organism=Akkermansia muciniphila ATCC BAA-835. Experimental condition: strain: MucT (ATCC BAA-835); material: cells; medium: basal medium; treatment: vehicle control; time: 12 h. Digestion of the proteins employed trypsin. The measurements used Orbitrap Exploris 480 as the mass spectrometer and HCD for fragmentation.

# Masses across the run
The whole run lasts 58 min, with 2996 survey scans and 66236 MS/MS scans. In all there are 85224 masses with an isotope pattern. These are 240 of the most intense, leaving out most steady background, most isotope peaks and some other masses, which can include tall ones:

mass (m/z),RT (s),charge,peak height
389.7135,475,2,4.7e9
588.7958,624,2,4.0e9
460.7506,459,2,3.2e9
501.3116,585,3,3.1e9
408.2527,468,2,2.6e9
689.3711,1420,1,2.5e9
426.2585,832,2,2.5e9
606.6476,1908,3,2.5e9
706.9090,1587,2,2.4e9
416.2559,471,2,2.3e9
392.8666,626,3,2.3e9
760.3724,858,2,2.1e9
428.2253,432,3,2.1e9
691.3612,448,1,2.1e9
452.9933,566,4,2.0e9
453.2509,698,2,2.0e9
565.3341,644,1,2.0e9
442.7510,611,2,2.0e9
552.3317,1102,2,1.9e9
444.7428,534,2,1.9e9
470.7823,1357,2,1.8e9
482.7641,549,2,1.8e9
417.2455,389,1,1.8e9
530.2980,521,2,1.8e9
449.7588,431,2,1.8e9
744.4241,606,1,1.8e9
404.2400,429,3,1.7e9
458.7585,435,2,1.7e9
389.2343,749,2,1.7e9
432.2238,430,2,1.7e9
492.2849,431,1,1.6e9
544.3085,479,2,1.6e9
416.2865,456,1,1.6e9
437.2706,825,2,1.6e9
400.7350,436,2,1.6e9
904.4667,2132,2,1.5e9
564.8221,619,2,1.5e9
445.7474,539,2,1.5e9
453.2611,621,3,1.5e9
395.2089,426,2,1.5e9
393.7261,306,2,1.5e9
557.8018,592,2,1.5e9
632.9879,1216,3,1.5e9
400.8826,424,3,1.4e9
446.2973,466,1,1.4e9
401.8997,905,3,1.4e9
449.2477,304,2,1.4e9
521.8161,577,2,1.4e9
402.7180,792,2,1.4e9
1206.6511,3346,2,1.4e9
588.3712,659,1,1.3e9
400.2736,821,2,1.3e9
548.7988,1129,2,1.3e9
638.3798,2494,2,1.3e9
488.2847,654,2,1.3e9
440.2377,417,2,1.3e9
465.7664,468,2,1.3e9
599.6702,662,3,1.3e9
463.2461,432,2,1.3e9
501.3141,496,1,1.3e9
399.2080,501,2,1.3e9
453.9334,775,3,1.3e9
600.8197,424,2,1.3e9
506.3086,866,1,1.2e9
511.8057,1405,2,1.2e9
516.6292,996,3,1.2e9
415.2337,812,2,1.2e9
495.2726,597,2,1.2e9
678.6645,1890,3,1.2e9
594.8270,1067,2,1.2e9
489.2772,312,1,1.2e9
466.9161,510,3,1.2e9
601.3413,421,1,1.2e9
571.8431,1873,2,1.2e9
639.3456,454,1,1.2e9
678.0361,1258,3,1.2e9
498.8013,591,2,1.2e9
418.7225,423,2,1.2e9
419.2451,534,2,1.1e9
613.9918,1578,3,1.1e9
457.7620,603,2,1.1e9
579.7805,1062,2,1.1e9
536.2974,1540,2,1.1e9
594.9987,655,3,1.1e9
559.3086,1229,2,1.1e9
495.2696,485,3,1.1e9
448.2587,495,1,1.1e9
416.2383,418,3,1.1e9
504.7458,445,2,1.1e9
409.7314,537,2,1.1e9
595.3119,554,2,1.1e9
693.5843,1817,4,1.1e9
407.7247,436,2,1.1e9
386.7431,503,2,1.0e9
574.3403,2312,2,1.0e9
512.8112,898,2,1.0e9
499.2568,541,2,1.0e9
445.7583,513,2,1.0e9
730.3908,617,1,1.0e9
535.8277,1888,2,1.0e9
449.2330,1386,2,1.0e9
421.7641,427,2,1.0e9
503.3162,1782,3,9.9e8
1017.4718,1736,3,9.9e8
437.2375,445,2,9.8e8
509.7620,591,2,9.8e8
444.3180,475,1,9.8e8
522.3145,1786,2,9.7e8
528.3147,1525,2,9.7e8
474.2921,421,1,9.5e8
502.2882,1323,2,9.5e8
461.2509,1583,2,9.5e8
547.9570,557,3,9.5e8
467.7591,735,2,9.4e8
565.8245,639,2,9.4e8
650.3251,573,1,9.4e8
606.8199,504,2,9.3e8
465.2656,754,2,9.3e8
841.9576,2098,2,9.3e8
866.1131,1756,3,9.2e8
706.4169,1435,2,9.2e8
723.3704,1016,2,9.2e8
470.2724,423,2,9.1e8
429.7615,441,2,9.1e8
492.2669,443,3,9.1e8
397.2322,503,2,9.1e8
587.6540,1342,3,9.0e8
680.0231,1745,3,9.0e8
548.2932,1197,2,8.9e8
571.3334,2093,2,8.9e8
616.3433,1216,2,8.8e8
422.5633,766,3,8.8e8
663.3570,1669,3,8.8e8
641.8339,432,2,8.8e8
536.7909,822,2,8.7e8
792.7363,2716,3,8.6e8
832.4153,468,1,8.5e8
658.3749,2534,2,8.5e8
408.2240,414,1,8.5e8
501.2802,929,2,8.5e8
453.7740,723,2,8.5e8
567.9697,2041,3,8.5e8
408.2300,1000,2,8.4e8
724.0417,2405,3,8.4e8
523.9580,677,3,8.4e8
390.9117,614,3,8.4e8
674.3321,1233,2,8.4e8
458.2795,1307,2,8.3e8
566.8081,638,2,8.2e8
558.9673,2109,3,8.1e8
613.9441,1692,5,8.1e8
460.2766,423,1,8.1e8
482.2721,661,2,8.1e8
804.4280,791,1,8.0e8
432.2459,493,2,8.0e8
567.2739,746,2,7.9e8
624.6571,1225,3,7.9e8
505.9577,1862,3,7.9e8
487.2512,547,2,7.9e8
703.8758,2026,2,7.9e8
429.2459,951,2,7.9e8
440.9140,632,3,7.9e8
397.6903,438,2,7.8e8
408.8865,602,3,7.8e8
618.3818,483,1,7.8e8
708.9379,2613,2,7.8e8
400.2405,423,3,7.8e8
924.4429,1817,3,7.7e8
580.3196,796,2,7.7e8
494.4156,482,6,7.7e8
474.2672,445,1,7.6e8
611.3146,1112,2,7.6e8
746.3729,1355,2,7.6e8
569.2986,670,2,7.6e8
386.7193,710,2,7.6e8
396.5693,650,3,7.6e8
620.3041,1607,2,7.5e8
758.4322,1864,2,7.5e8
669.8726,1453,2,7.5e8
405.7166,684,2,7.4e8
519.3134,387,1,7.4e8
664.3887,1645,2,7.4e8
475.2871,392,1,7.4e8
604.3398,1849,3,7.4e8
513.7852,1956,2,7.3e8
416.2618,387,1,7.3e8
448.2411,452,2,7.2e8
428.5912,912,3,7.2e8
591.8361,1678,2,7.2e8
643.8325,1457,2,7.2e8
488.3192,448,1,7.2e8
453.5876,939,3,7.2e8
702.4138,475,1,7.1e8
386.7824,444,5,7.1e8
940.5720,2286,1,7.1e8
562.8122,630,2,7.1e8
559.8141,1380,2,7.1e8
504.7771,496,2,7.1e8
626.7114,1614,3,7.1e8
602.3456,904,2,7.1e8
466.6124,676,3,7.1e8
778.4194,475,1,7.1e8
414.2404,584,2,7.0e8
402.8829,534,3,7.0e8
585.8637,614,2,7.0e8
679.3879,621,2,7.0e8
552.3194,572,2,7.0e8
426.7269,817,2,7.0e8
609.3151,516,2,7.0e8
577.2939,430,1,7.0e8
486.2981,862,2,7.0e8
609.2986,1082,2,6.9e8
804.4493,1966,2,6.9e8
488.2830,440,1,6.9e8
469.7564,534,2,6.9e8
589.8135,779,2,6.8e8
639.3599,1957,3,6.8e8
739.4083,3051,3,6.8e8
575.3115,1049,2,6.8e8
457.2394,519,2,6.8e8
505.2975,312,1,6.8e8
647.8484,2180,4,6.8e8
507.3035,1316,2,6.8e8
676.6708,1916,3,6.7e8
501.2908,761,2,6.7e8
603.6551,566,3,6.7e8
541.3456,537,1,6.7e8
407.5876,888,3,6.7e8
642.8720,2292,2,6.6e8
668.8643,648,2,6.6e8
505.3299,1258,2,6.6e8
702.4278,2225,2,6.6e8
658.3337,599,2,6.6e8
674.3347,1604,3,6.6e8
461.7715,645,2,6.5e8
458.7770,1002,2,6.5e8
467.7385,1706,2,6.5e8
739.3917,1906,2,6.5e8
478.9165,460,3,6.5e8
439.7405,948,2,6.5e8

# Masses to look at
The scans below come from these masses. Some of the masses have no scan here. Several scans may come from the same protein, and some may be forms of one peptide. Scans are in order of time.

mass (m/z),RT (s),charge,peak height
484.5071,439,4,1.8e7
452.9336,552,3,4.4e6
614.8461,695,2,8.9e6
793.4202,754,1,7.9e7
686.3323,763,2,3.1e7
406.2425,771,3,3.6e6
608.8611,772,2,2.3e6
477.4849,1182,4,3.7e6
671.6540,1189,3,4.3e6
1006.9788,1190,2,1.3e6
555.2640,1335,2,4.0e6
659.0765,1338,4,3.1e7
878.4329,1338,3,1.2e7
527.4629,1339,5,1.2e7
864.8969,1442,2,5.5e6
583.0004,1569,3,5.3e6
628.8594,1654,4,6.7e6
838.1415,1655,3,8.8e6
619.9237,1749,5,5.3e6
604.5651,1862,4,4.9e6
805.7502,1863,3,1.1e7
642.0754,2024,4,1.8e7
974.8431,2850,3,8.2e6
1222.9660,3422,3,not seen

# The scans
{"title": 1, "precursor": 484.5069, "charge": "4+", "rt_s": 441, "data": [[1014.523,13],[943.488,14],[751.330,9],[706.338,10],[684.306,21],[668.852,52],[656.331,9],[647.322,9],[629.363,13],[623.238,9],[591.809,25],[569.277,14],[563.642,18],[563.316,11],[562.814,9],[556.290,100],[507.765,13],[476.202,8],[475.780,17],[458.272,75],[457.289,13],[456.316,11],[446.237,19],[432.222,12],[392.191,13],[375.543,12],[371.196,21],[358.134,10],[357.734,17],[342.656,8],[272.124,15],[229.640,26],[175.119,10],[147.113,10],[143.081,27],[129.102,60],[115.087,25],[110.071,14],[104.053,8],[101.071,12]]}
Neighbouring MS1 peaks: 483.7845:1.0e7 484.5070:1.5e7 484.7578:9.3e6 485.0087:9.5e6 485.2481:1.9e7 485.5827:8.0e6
Fragment ions:
immonium Q: 101.071
immonium H: 110.071
y1: 175.119
y4++: 229.640
y6++: 357.734
b3: 358.134
y10+++: 375.543
y12+++: 446.237
y4: 458.272
y10++: 562.814
y10++ isotope: 563.316
int PDSHAD: 623.238
y12++: 668.852
Top hit: DNQLKPDSHADKKPVSR 90%
Protein: Uncharacterized protein (Amuc_0460, B2UNI6)
Probable co-eluting peptide: AAEAPAADQPKQEK, charge 3, m/z 485.25; its peaks: b2 143.081, y1 147.113, b3 272.124, y5 629.363, y8 943.488, y9 1014.523

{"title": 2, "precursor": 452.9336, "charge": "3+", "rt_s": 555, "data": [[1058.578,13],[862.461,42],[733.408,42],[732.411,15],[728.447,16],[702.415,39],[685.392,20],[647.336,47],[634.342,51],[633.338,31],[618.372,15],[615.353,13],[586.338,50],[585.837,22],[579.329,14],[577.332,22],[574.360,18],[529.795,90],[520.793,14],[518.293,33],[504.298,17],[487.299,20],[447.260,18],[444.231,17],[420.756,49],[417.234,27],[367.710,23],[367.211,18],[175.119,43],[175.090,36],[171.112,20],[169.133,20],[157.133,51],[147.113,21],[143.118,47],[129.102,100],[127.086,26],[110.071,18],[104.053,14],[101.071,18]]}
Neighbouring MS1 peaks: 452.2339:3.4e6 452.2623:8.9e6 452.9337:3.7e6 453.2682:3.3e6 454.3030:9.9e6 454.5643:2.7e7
Fragment ions:
y1: 175.119
precursor-NH3+++: 447.260
y4: 518.293
y9-H2O++: 520.793
y9++: 529.795
y10++: 579.329
y5: 647.336
y7: 862.461
y9: 1058.578
Top hit: KAVPVSKETIER 99%
Protein: Uncharacterized protein (Amuc_0460, B2UNI6)

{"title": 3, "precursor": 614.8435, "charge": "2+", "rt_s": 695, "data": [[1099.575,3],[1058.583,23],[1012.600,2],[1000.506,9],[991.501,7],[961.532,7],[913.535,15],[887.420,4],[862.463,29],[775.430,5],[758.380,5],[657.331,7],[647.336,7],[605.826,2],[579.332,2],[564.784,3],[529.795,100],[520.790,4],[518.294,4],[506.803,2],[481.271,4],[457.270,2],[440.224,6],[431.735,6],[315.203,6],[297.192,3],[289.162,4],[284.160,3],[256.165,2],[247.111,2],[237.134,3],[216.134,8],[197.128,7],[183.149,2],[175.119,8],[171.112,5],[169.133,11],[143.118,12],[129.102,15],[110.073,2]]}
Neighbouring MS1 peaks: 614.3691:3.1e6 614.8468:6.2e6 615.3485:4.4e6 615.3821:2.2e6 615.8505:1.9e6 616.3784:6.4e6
Against scan 2, the neutral mass is about 128.11 Da lighter. The peaks in common include that scan's y1, y4, y5, y7, y9, y9++ and y10++.
Fragment ions:
a2: 143.118
int VP-CO: 169.133
b2: 171.112
y1: 175.119
int VP: 197.128
int SK: 216.134
int PVS: 284.160
int VSK-H2O: 297.192
int VSK: 315.203
y7++: 431.735
y8++: 481.271
y4: 518.294
y9-H2O++: 520.790
y9++: 529.795
y10++: 579.332
y5: 647.336
y6: 775.430
y7: 862.463
y8: 961.532
y9: 1058.583
Top hit: AVPVSKETIER 90%
Protein: Uncharacterized protein (Amuc_0460, B2UNI6)

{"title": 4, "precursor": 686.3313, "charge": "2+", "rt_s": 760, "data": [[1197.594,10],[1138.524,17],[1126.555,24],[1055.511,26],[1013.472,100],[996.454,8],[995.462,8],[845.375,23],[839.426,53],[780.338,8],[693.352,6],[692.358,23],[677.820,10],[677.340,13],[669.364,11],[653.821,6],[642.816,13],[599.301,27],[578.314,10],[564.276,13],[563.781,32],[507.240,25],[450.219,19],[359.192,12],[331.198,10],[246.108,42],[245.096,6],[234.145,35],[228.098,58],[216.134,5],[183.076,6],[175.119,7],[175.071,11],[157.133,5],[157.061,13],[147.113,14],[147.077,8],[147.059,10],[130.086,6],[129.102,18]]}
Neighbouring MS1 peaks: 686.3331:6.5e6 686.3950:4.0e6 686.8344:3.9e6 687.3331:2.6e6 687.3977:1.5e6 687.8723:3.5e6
Fragment ions: no assignments
Top hit: none found

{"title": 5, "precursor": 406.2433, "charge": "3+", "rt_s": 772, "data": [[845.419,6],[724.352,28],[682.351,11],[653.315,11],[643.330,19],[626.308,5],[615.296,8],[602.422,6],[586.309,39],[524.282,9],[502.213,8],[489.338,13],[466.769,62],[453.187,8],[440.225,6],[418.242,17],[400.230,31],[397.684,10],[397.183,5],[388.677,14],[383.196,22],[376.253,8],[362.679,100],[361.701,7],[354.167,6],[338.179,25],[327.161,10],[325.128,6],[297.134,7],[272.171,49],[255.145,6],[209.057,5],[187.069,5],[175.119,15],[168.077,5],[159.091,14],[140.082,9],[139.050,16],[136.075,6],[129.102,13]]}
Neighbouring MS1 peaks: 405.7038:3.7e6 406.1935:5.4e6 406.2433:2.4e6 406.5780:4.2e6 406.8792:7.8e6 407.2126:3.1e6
Fragment ions:
y1-H2O: 129.102
y3: 376.253
y4: 489.338
b4: 502.213
y5: 602.422
b5: 615.296
Top hit: DKEEILLTKK 90%
Protein: Uncharacterized protein (Amuc_0460, B2UNI6)

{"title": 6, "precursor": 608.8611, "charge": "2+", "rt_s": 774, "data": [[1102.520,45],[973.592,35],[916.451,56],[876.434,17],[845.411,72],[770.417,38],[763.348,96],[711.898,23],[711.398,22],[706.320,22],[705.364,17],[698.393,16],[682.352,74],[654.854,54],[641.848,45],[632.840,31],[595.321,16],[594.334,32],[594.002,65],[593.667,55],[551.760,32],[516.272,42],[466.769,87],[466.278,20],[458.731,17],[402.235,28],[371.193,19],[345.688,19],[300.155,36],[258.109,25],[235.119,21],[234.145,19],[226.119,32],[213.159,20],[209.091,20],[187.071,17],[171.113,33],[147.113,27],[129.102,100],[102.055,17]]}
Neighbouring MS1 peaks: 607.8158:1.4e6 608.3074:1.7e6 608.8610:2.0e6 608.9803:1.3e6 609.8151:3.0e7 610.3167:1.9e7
Fragment ions:
immonium E: 102.055
y1-H2O: 129.102
y1: 147.113
b2-H2O: 226.119
y8: 973.592
Top hit: DKEEILLTKK 60%
Protein: Uncharacterized protein (Amuc_0460, B2UNI6), if the peptide is right
Probable co-eluting peptide: LGEAYSEYRK, charge 2, m/z 608.31; its peaks: b2 171.113, b3 300.155, b4 371.193, y3 466.278, y4 595.321, y5 682.352, y6 845.411, y7 916.451, y9 1102.520

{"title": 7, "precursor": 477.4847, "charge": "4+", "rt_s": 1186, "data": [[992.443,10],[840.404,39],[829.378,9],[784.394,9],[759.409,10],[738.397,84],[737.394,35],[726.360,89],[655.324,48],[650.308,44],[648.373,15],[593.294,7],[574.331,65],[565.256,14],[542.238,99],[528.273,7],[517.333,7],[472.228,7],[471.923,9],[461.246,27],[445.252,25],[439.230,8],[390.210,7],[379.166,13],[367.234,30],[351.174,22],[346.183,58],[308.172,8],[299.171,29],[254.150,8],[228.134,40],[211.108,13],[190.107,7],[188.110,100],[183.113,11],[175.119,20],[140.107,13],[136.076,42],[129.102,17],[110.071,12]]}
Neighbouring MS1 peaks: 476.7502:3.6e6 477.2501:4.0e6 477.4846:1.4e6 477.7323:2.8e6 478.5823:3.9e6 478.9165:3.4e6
Fragment ions:
immonium H: 110.071
immonium Y: 136.076
y1: 175.119
b3: 308.172
y3: 346.183
y4: 445.252
b10++: 528.273
b12++: 650.308
Top hit: LGHYGNRGSLEDYVGNR 90%
Protein: ROK family protein (Amuc_0097, B2ULP8)

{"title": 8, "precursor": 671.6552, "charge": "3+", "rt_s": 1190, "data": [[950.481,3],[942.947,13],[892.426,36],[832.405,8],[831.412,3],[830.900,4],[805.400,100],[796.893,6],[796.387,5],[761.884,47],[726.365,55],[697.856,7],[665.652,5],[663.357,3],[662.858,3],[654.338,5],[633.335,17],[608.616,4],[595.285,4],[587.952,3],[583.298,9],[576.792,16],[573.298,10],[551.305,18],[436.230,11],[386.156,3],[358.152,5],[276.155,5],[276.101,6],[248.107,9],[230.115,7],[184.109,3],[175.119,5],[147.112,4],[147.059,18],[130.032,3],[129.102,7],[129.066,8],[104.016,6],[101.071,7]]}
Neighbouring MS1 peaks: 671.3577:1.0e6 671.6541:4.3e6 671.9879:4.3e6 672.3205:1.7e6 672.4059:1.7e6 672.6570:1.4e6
Fragment ions:
a2: 101.071
b2: 129.066
y1: 175.119
b3: 230.115
int TC[+71.0371]-CO: 248.107
int TC[+71.0371]: 276.101
y4++: 276.155
y4: 551.305
y10++: 576.792
y16+++: 595.285
y11++: 633.335
precursor-H2O+++: 665.652
y12++: 697.856
y13++: 726.365
y14++: 761.884
y15-NH3++: 796.893
y15++: 805.400
y16++: 892.426
y17++: 942.947
Top hit: GATC[+71.0371]SAGELGQTSIDYRGR 90%
Protein: ROK family protein (Amuc_0097, B2ULP8)

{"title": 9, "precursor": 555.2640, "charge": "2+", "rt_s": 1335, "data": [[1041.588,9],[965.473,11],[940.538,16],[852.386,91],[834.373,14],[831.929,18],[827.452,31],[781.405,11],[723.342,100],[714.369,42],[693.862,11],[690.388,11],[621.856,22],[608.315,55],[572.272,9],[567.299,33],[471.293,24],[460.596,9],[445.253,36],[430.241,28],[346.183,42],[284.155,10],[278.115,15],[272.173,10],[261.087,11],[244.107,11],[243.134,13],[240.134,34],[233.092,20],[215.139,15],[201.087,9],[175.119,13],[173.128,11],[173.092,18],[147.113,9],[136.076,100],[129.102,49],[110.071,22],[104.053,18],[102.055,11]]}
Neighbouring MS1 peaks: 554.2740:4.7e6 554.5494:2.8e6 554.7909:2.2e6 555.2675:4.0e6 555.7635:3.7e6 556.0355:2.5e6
Compared with scan 7, the neutral mass is about 797.40 Da lighter. The peaks in common include that scan's y1, y3 and y4.
Fragment ions:
immonium E: 102.055
immonium Y: 136.076
y1: 175.119
int LE-CO: 215.139
b3-H2O: 240.134
int LE: 243.134
y3: 346.183
y4: 445.253
y5: 608.315
y6: 723.342
y7-H2O: 834.373
y7: 852.386
y8: 965.473
Top hit: GSLEDYVGNR 99%
Protein: ROK family protein (Amuc_0097, B2ULP8)
Probable co-eluting peptide: YNSGNSTLLFHGTPR, charge 3, m/z 555.28; its peaks: y2 272.173, b2 278.115, y4 430.241, y5 567.299, y6 714.369, y7 827.452, y8 940.538, y9 1041.588

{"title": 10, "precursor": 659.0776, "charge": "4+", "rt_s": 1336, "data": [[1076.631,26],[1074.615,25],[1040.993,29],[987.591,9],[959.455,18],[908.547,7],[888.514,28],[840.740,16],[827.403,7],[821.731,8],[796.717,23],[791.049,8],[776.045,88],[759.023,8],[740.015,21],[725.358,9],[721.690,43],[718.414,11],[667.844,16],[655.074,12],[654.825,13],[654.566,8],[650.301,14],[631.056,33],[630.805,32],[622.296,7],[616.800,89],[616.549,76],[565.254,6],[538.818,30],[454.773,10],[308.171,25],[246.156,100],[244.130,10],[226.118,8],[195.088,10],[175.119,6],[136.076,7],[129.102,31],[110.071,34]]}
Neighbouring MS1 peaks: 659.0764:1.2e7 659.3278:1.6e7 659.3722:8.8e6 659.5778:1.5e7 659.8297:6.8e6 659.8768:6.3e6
Fragment ions:
immonium H: 110.071
immonium Y: 136.076
y1: 175.119
int GH: 195.088
y2: 246.156
b3: 308.171
y22++++: 616.549
y22++++ isotope: 616.800
y23++++: 630.805
y23++++ isotope: 631.056
precursor-NH3++++: 654.825
precursor-NH3++++ isotope: 655.074
y12++: 667.844
y20+++: 721.690
y13++: 725.358
y21+++: 776.045
b22+++: 796.717
y22+++: 821.731
y23+++: 840.740
Top hit: LGHYGNRGSLEDYVGNREIAADAR 90%
Protein: ROK family protein (Amuc_0097, B2ULP8)

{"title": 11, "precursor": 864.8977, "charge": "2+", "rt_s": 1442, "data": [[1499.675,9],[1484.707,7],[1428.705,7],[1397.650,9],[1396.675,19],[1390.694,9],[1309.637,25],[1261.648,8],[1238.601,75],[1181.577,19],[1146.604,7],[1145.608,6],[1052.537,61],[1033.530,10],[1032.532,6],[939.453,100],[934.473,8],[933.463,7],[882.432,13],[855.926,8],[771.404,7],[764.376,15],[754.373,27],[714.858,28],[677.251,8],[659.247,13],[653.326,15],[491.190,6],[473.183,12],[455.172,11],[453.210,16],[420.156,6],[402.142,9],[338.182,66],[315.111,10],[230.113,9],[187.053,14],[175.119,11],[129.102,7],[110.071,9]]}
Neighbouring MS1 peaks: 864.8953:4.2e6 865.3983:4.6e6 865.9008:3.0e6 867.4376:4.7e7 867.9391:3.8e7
Fragment ions:
y1: 175.119
b3: 230.113
b4-H2O: 315.111
y2: 338.182
b5-H2O: 402.142
b5: 420.156
y3: 453.210
b6-H2O: 473.183
b6: 491.190
y5: 653.326
b8-H2O: 659.247
b8: 677.251
y6: 754.373
y7: 882.432
y8: 939.453
y9: 1052.537
y10: 1181.577
y11: 1238.601
y12: 1309.637
y13: 1396.675
y14: 1499.675
Top hit: GATCSAGELGQTSIDYR 99%
Protein: ROK family protein (Amuc_0097, B2ULP8)

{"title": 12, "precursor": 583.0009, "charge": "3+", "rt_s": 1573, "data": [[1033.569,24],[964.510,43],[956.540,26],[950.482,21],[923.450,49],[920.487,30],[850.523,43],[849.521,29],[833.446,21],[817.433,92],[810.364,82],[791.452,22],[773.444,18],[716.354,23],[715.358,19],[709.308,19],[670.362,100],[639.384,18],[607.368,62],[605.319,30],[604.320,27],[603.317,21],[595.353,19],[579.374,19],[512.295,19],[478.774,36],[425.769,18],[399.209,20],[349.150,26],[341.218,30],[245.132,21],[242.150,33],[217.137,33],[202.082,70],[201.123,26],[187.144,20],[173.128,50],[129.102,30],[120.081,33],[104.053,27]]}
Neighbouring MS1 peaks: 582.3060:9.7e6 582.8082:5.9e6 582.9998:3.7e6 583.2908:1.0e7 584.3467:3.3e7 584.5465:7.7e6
Fragment ions:
y1-H2O: 129.102
y2-NH3: 201.123
y10++: 478.774
a5: 579.374
b5: 607.368
b7-H2O: 773.444
b7: 791.452
y10: 956.540
Top hit: RLHSLPSPSEAAAVLAK 60%
Protein: Dihydrofolate synthase/folylpolyglutamate synthase (Amuc_0918, B2UQL5), if the peptide is right

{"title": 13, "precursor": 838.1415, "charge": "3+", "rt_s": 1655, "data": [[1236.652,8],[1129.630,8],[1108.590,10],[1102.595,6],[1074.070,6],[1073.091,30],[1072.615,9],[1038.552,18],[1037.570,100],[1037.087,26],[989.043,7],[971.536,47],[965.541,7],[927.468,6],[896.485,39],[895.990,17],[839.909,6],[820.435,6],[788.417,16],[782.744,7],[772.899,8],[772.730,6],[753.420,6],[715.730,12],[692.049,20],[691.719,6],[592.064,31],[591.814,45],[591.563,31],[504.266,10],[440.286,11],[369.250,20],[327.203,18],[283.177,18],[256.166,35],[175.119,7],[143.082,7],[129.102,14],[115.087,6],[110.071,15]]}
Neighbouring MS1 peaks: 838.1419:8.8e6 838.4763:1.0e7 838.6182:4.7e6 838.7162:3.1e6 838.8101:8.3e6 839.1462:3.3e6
Fragment ions:
immonium H: 110.071
a2: 115.087
b2: 143.082
y1: 175.119
b3: 256.166
int PGK: 283.177
b4: 369.250
b5: 440.286
y17++: 895.990
y9: 971.536
y10: 1108.590
y11: 1236.652
Top hit: AAIIAPGKPSVTAVQHPGVMAVIER 90%
Protein: Dihydrofolate synthase/folylpolyglutamate synthase (Amuc_0918, B2UQL5)

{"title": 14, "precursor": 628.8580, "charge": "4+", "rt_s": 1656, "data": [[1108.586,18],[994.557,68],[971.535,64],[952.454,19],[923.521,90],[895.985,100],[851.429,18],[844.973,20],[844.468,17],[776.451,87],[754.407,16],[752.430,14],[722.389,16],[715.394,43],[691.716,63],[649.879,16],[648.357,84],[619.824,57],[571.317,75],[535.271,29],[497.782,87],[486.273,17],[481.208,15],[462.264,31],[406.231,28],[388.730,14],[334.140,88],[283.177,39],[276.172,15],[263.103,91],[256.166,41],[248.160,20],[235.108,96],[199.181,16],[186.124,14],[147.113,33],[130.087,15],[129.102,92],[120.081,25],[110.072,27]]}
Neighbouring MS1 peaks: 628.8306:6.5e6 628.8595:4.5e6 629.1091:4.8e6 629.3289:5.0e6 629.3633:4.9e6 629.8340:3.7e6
Same neutral mass as scan 13, at another charge and at about the same time. Recurring here: scan 13's b3, y9, y10 and y17++.
Fragment ions:
immonium H: 110.072
b3: 256.166
int PGK: 283.177
y9++: 486.273
y20+++: 691.716
y21+++: 715.394
y14++: 754.407
y17++: 895.985
y9: 971.535
y10: 1108.586
Top hit: AAIIAPGKPSVTAVQHPGVMAVIER 90%
Protein: Dihydrofolate synthase/folylpolyglutamate synthase (Amuc_0918, B2UQL5)
Probable co-eluting peptide: DFAFKLEGTTK, charge 2, m/z 628.83; its peaks: y1 147.113, y2 248.160, b2 263.103, b3 334.140, y4 406.231, b4 481.208, y5 535.271, y6 648.357, b6 722.389, y7 776.451, b7 851.429, y8 923.521, y9 994.557

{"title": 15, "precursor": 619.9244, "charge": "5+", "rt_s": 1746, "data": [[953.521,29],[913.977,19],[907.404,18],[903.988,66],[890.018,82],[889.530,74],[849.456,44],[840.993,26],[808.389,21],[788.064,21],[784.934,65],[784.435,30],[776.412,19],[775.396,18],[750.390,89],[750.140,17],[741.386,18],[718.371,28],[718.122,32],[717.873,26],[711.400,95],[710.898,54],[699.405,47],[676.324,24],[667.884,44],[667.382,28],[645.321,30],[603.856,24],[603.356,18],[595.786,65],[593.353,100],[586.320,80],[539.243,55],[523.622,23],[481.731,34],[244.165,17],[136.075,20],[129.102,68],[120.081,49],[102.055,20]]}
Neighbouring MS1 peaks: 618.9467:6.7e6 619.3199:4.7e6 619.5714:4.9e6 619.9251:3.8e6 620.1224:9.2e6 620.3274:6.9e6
Fragment ions:
immonium E: 102.055
immonium F: 120.081
y9++: 481.731
y10++: 539.243
y11++: 595.786
y12++: 645.321
b12-H2O++: 741.386
b12++: 750.390
b15++: 903.988
b16++: 953.521
Top hit: VQWPGRFERLETPPLVLDGAHNEHAAR 90%
Protein: Dihydrofolate synthase/folylpolyglutamate synthase (Amuc_0918, B2UQL5)

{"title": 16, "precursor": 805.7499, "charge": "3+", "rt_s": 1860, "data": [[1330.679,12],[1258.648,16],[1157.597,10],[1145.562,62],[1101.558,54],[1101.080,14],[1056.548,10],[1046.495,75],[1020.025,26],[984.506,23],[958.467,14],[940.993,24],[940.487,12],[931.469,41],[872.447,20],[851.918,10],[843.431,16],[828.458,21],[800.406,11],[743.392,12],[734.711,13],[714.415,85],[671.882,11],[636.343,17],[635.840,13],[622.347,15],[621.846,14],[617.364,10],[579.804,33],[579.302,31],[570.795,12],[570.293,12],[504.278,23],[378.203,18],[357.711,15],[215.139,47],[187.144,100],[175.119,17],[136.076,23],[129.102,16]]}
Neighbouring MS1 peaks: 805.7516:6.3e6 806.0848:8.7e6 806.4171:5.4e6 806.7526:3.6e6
Fragment ions:
immonium Y: 136.076
y1: 175.119
a2: 187.144
b2: 215.139
y6++: 357.711
b3: 378.203
y4: 504.278
b11-H2O++: 570.293
b11-H2O++ isotope: 570.795
b11++: 579.302
b11++ isotope: 579.804
y5: 617.364
b12++: 635.840
b12++ isotope: 636.343
y6: 714.415
y7: 828.458
b8: 843.431
y8: 931.469
y17++: 940.487
y17++ isotope: 940.993
b9: 958.467
y9: 1046.495
b20++: 1056.548
y10: 1145.562
b11: 1157.597
y11: 1258.648
Top hit: TLYASHGIDKAIVDCNPISLER 99%
Protein: ROK family protein (Amuc_0097, B2ULP8)

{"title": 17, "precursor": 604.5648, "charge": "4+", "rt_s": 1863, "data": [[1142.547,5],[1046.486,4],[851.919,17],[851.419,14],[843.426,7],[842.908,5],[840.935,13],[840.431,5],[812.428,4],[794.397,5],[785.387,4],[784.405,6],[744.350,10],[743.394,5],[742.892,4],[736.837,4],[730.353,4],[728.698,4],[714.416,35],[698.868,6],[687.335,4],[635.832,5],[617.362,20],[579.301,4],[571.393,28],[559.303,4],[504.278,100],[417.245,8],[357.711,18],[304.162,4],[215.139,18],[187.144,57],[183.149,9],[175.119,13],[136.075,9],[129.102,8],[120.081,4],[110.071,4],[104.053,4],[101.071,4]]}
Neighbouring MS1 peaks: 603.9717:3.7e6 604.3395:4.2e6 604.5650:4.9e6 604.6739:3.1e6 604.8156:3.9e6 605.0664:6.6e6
The same neutral mass as scan 16, at another charge and at about the same time. Shared peaks include that scan's b2, b11++, y1, y4, y5, y6, y6++ and y9.
Fragment ions:
immonium H: 110.071
immonium Y: 136.075
y1: 175.119
a2: 187.144
b2: 215.139
y2: 304.162
y6++: 357.711
y3: 417.245
y4: 504.278
b11++: 579.301
y5: 617.362
y6: 714.416
b7: 730.353
b14++: 742.892
b14++ isotope: 743.394
b15-H2O++: 785.387
b15++: 794.397
b16-NH3++: 842.908
b16++: 851.419
b16++ isotope: 851.919
y9: 1046.486
Top hit: TLYASHGIDKAIVDCNPISLER 99%
Protein: ROK family protein (Amuc_0097, B2ULP8)

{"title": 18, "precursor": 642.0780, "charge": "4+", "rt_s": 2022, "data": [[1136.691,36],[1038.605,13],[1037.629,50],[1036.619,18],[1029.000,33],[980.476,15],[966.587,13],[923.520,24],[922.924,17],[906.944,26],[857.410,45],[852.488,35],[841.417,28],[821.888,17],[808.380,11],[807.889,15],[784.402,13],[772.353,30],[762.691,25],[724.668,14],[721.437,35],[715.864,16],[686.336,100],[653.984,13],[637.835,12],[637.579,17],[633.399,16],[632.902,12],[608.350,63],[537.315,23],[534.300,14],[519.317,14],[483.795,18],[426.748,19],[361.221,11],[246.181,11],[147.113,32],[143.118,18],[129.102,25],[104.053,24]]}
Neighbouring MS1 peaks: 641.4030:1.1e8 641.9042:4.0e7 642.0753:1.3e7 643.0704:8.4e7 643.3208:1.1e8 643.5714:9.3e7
Fragment ions:
immonium M: 104.053
y1-H2O: 129.102
y1: 147.113
y6++: 361.221
y7++: 426.748
y4: 537.315
y5: 608.350
precursor-H2O++++: 637.579
precursor-H2O++++ isotope: 637.835
y6: 721.437
b13++: 772.353
b14++: 821.888
y7: 852.488
b15++: 857.410
b16++: 922.924
y8: 923.520
Top hit: MDKQSTDHKEETLVAMLASFRK 90%
Protein: Uncharacterized protein (Amuc_0460, B2UNI6)

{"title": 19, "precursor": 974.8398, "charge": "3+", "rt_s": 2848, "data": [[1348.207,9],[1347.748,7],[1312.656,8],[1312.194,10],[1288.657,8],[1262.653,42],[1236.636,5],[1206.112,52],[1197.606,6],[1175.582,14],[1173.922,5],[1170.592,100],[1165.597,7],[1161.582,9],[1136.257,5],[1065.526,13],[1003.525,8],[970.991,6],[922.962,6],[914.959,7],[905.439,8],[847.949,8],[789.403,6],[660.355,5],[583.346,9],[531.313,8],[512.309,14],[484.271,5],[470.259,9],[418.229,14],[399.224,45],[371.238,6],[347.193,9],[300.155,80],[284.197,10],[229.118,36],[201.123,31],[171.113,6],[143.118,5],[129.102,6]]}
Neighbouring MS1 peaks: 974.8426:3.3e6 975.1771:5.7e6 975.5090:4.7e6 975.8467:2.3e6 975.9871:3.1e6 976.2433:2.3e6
Fragment ions:
y1-H2O: 129.102
int AV-CO: 143.118
int AV: 171.113
a2: 201.123
b2: 229.118
int IAV: 284.197
b3: 300.155
y3: 347.193
b4: 399.224
y4: 418.229
b5: 512.309
y5: 531.313
b6: 583.346
y6: 660.355
y7: 789.403
y16++: 922.962
y9: 1003.525
y19++: 1065.526
y21-H2O++: 1161.582
y21++: 1170.592
y11: 1175.582
y22-NH3++: 1197.606
y22++: 1206.112
y23++: 1262.653
y12: 1288.657
y24++: 1312.194
Top hit: DIAVLAPIGLDHQQYLGDTLEEIAAEK 99%
Protein: Dihydrofolate synthase/folylpolyglutamate synthase (Amuc_0918, B2UQL5)

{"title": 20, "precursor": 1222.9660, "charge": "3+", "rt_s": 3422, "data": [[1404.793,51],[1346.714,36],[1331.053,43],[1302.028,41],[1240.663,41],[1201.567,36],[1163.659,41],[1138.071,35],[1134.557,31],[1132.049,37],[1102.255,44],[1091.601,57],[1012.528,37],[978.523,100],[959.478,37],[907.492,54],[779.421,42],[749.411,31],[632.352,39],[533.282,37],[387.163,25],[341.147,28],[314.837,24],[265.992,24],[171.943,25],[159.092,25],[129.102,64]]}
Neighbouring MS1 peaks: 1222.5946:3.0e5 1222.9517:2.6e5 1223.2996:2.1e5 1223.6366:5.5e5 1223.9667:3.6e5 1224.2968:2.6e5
Fragment ions:
int PDQ: 341.147
y4: 533.282
y5: 632.352
y6: 779.421
y7: 907.492
y8: 978.523
y9: 1091.601
b22++: 1132.049
b14: 1346.714
y12: 1404.793
Top hit: GAEVIAHAPSIATQEYGNPDQLIEAIAQFVNMLR 60%
Protein: ROK family protein (Amuc_0097, B2ULP8), if the peptide is right

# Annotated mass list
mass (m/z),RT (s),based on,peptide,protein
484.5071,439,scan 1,DNQLKPDSHADKKPVSR,Uncharacterized protein (B2UNI6)
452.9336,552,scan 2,KAVPVSKETIER,Uncharacterized protein (B2UNI6)
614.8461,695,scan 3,AVPVSKETIER,Uncharacterized protein (B2UNI6)
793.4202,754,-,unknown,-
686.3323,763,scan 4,unknown,-
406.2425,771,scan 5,DKEEILLTKK,Uncharacterized protein (B2UNI6)
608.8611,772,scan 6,DKEEILLTKK (uncertain),"Uncharacterized protein (B2UNI6), if the peptide is right"
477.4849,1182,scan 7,LGHYGNRGSLEDYVGNR,ROK family protein (B2ULP8)
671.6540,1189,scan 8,GATC[+71.0371]SAGELGQTSIDYRGR,ROK family protein (B2ULP8)
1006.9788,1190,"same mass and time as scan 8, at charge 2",GATC[+71.0371]SAGELGQTSIDYRGR,ROK family protein (B2ULP8)
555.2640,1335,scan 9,GSLEDYVGNR,ROK family protein (B2ULP8)
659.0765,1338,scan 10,LGHYGNRGSLEDYVGNREIAADAR,ROK family protein (B2ULP8)
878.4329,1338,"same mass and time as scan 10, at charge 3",LGHYGNRGSLEDYVGNREIAADAR,ROK family protein (B2ULP8)
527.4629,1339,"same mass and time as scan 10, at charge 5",LGHYGNRGSLEDYVGNREIAADAR,ROK family protein (B2ULP8)
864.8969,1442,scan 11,GATCSAGELGQTSIDYR,ROK family protein (B2ULP8)
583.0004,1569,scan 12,RLHSLPSPSEAAAVLAK (uncertain),"Dihydrofolate synthase/folylpolyglutamate synthase (B2UQL5), if the peptide is right"
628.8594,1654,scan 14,AAIIAPGKPSVTAVQHPGVMAVIER,Dihydrofolate synthase/folylpolyglutamate synthase (B2UQL5)
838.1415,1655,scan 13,AAIIAPGKPSVTAVQHPGVMAVIER,Dihydrofolate synthase/folylpolyglutamate synthase (B2UQL5)
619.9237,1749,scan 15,VQWPGRFERLETPPLVLDGAHNEHAAR,Dihydrofolate synthase/folylpolyglutamate synthase (B2UQL5)
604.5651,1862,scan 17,TLYASHGIDKAIVDCNPISLER,ROK family protein (B2ULP8)
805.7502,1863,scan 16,TLYASHGIDKAIVDCNPISLER,ROK family protein (B2ULP8)
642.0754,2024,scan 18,MDKQSTDHKEETLVAMLASFRK,Uncharacterized protein (B2UNI6)
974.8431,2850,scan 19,DIAVLAPIGLDHQQYLGDTLEEIAAEK,Dihydrofolate synthase/folylpolyglutamate synthase (B2UQL5)
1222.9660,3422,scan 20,GAEVIAHAPSIATQEYGNPDQLIEAIAQFVNMLR (uncertain),"ROK family protein (B2ULP8), if the peptide is right"

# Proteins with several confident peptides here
- Scans 1, 2, 3, 5 and 18: 5 peptides of Uncharacterized protein (Amuc_0460, B2UNI6). These scans cover residues 1-22, 106-126 and 152-168 of its 173 residues. Scan 6 may belong here too.
- Scans 7, 8, 9, 10, 11, 16 and 17: 6 peptides of ROK family protein (Amuc_0097, B2ULP8). These scans cover residues 155-219 of its 319 residues. Scan 20 may belong here too.
- Scans 13, 14, 15 and 19: 3 peptides of Dihydrofolate synthase/folylpolyglutamate synthase (Amuc_0918, B2UQL5). These scans cover residues 154-205 and 263-289 of its 404 residues. Scan 12 may belong here too.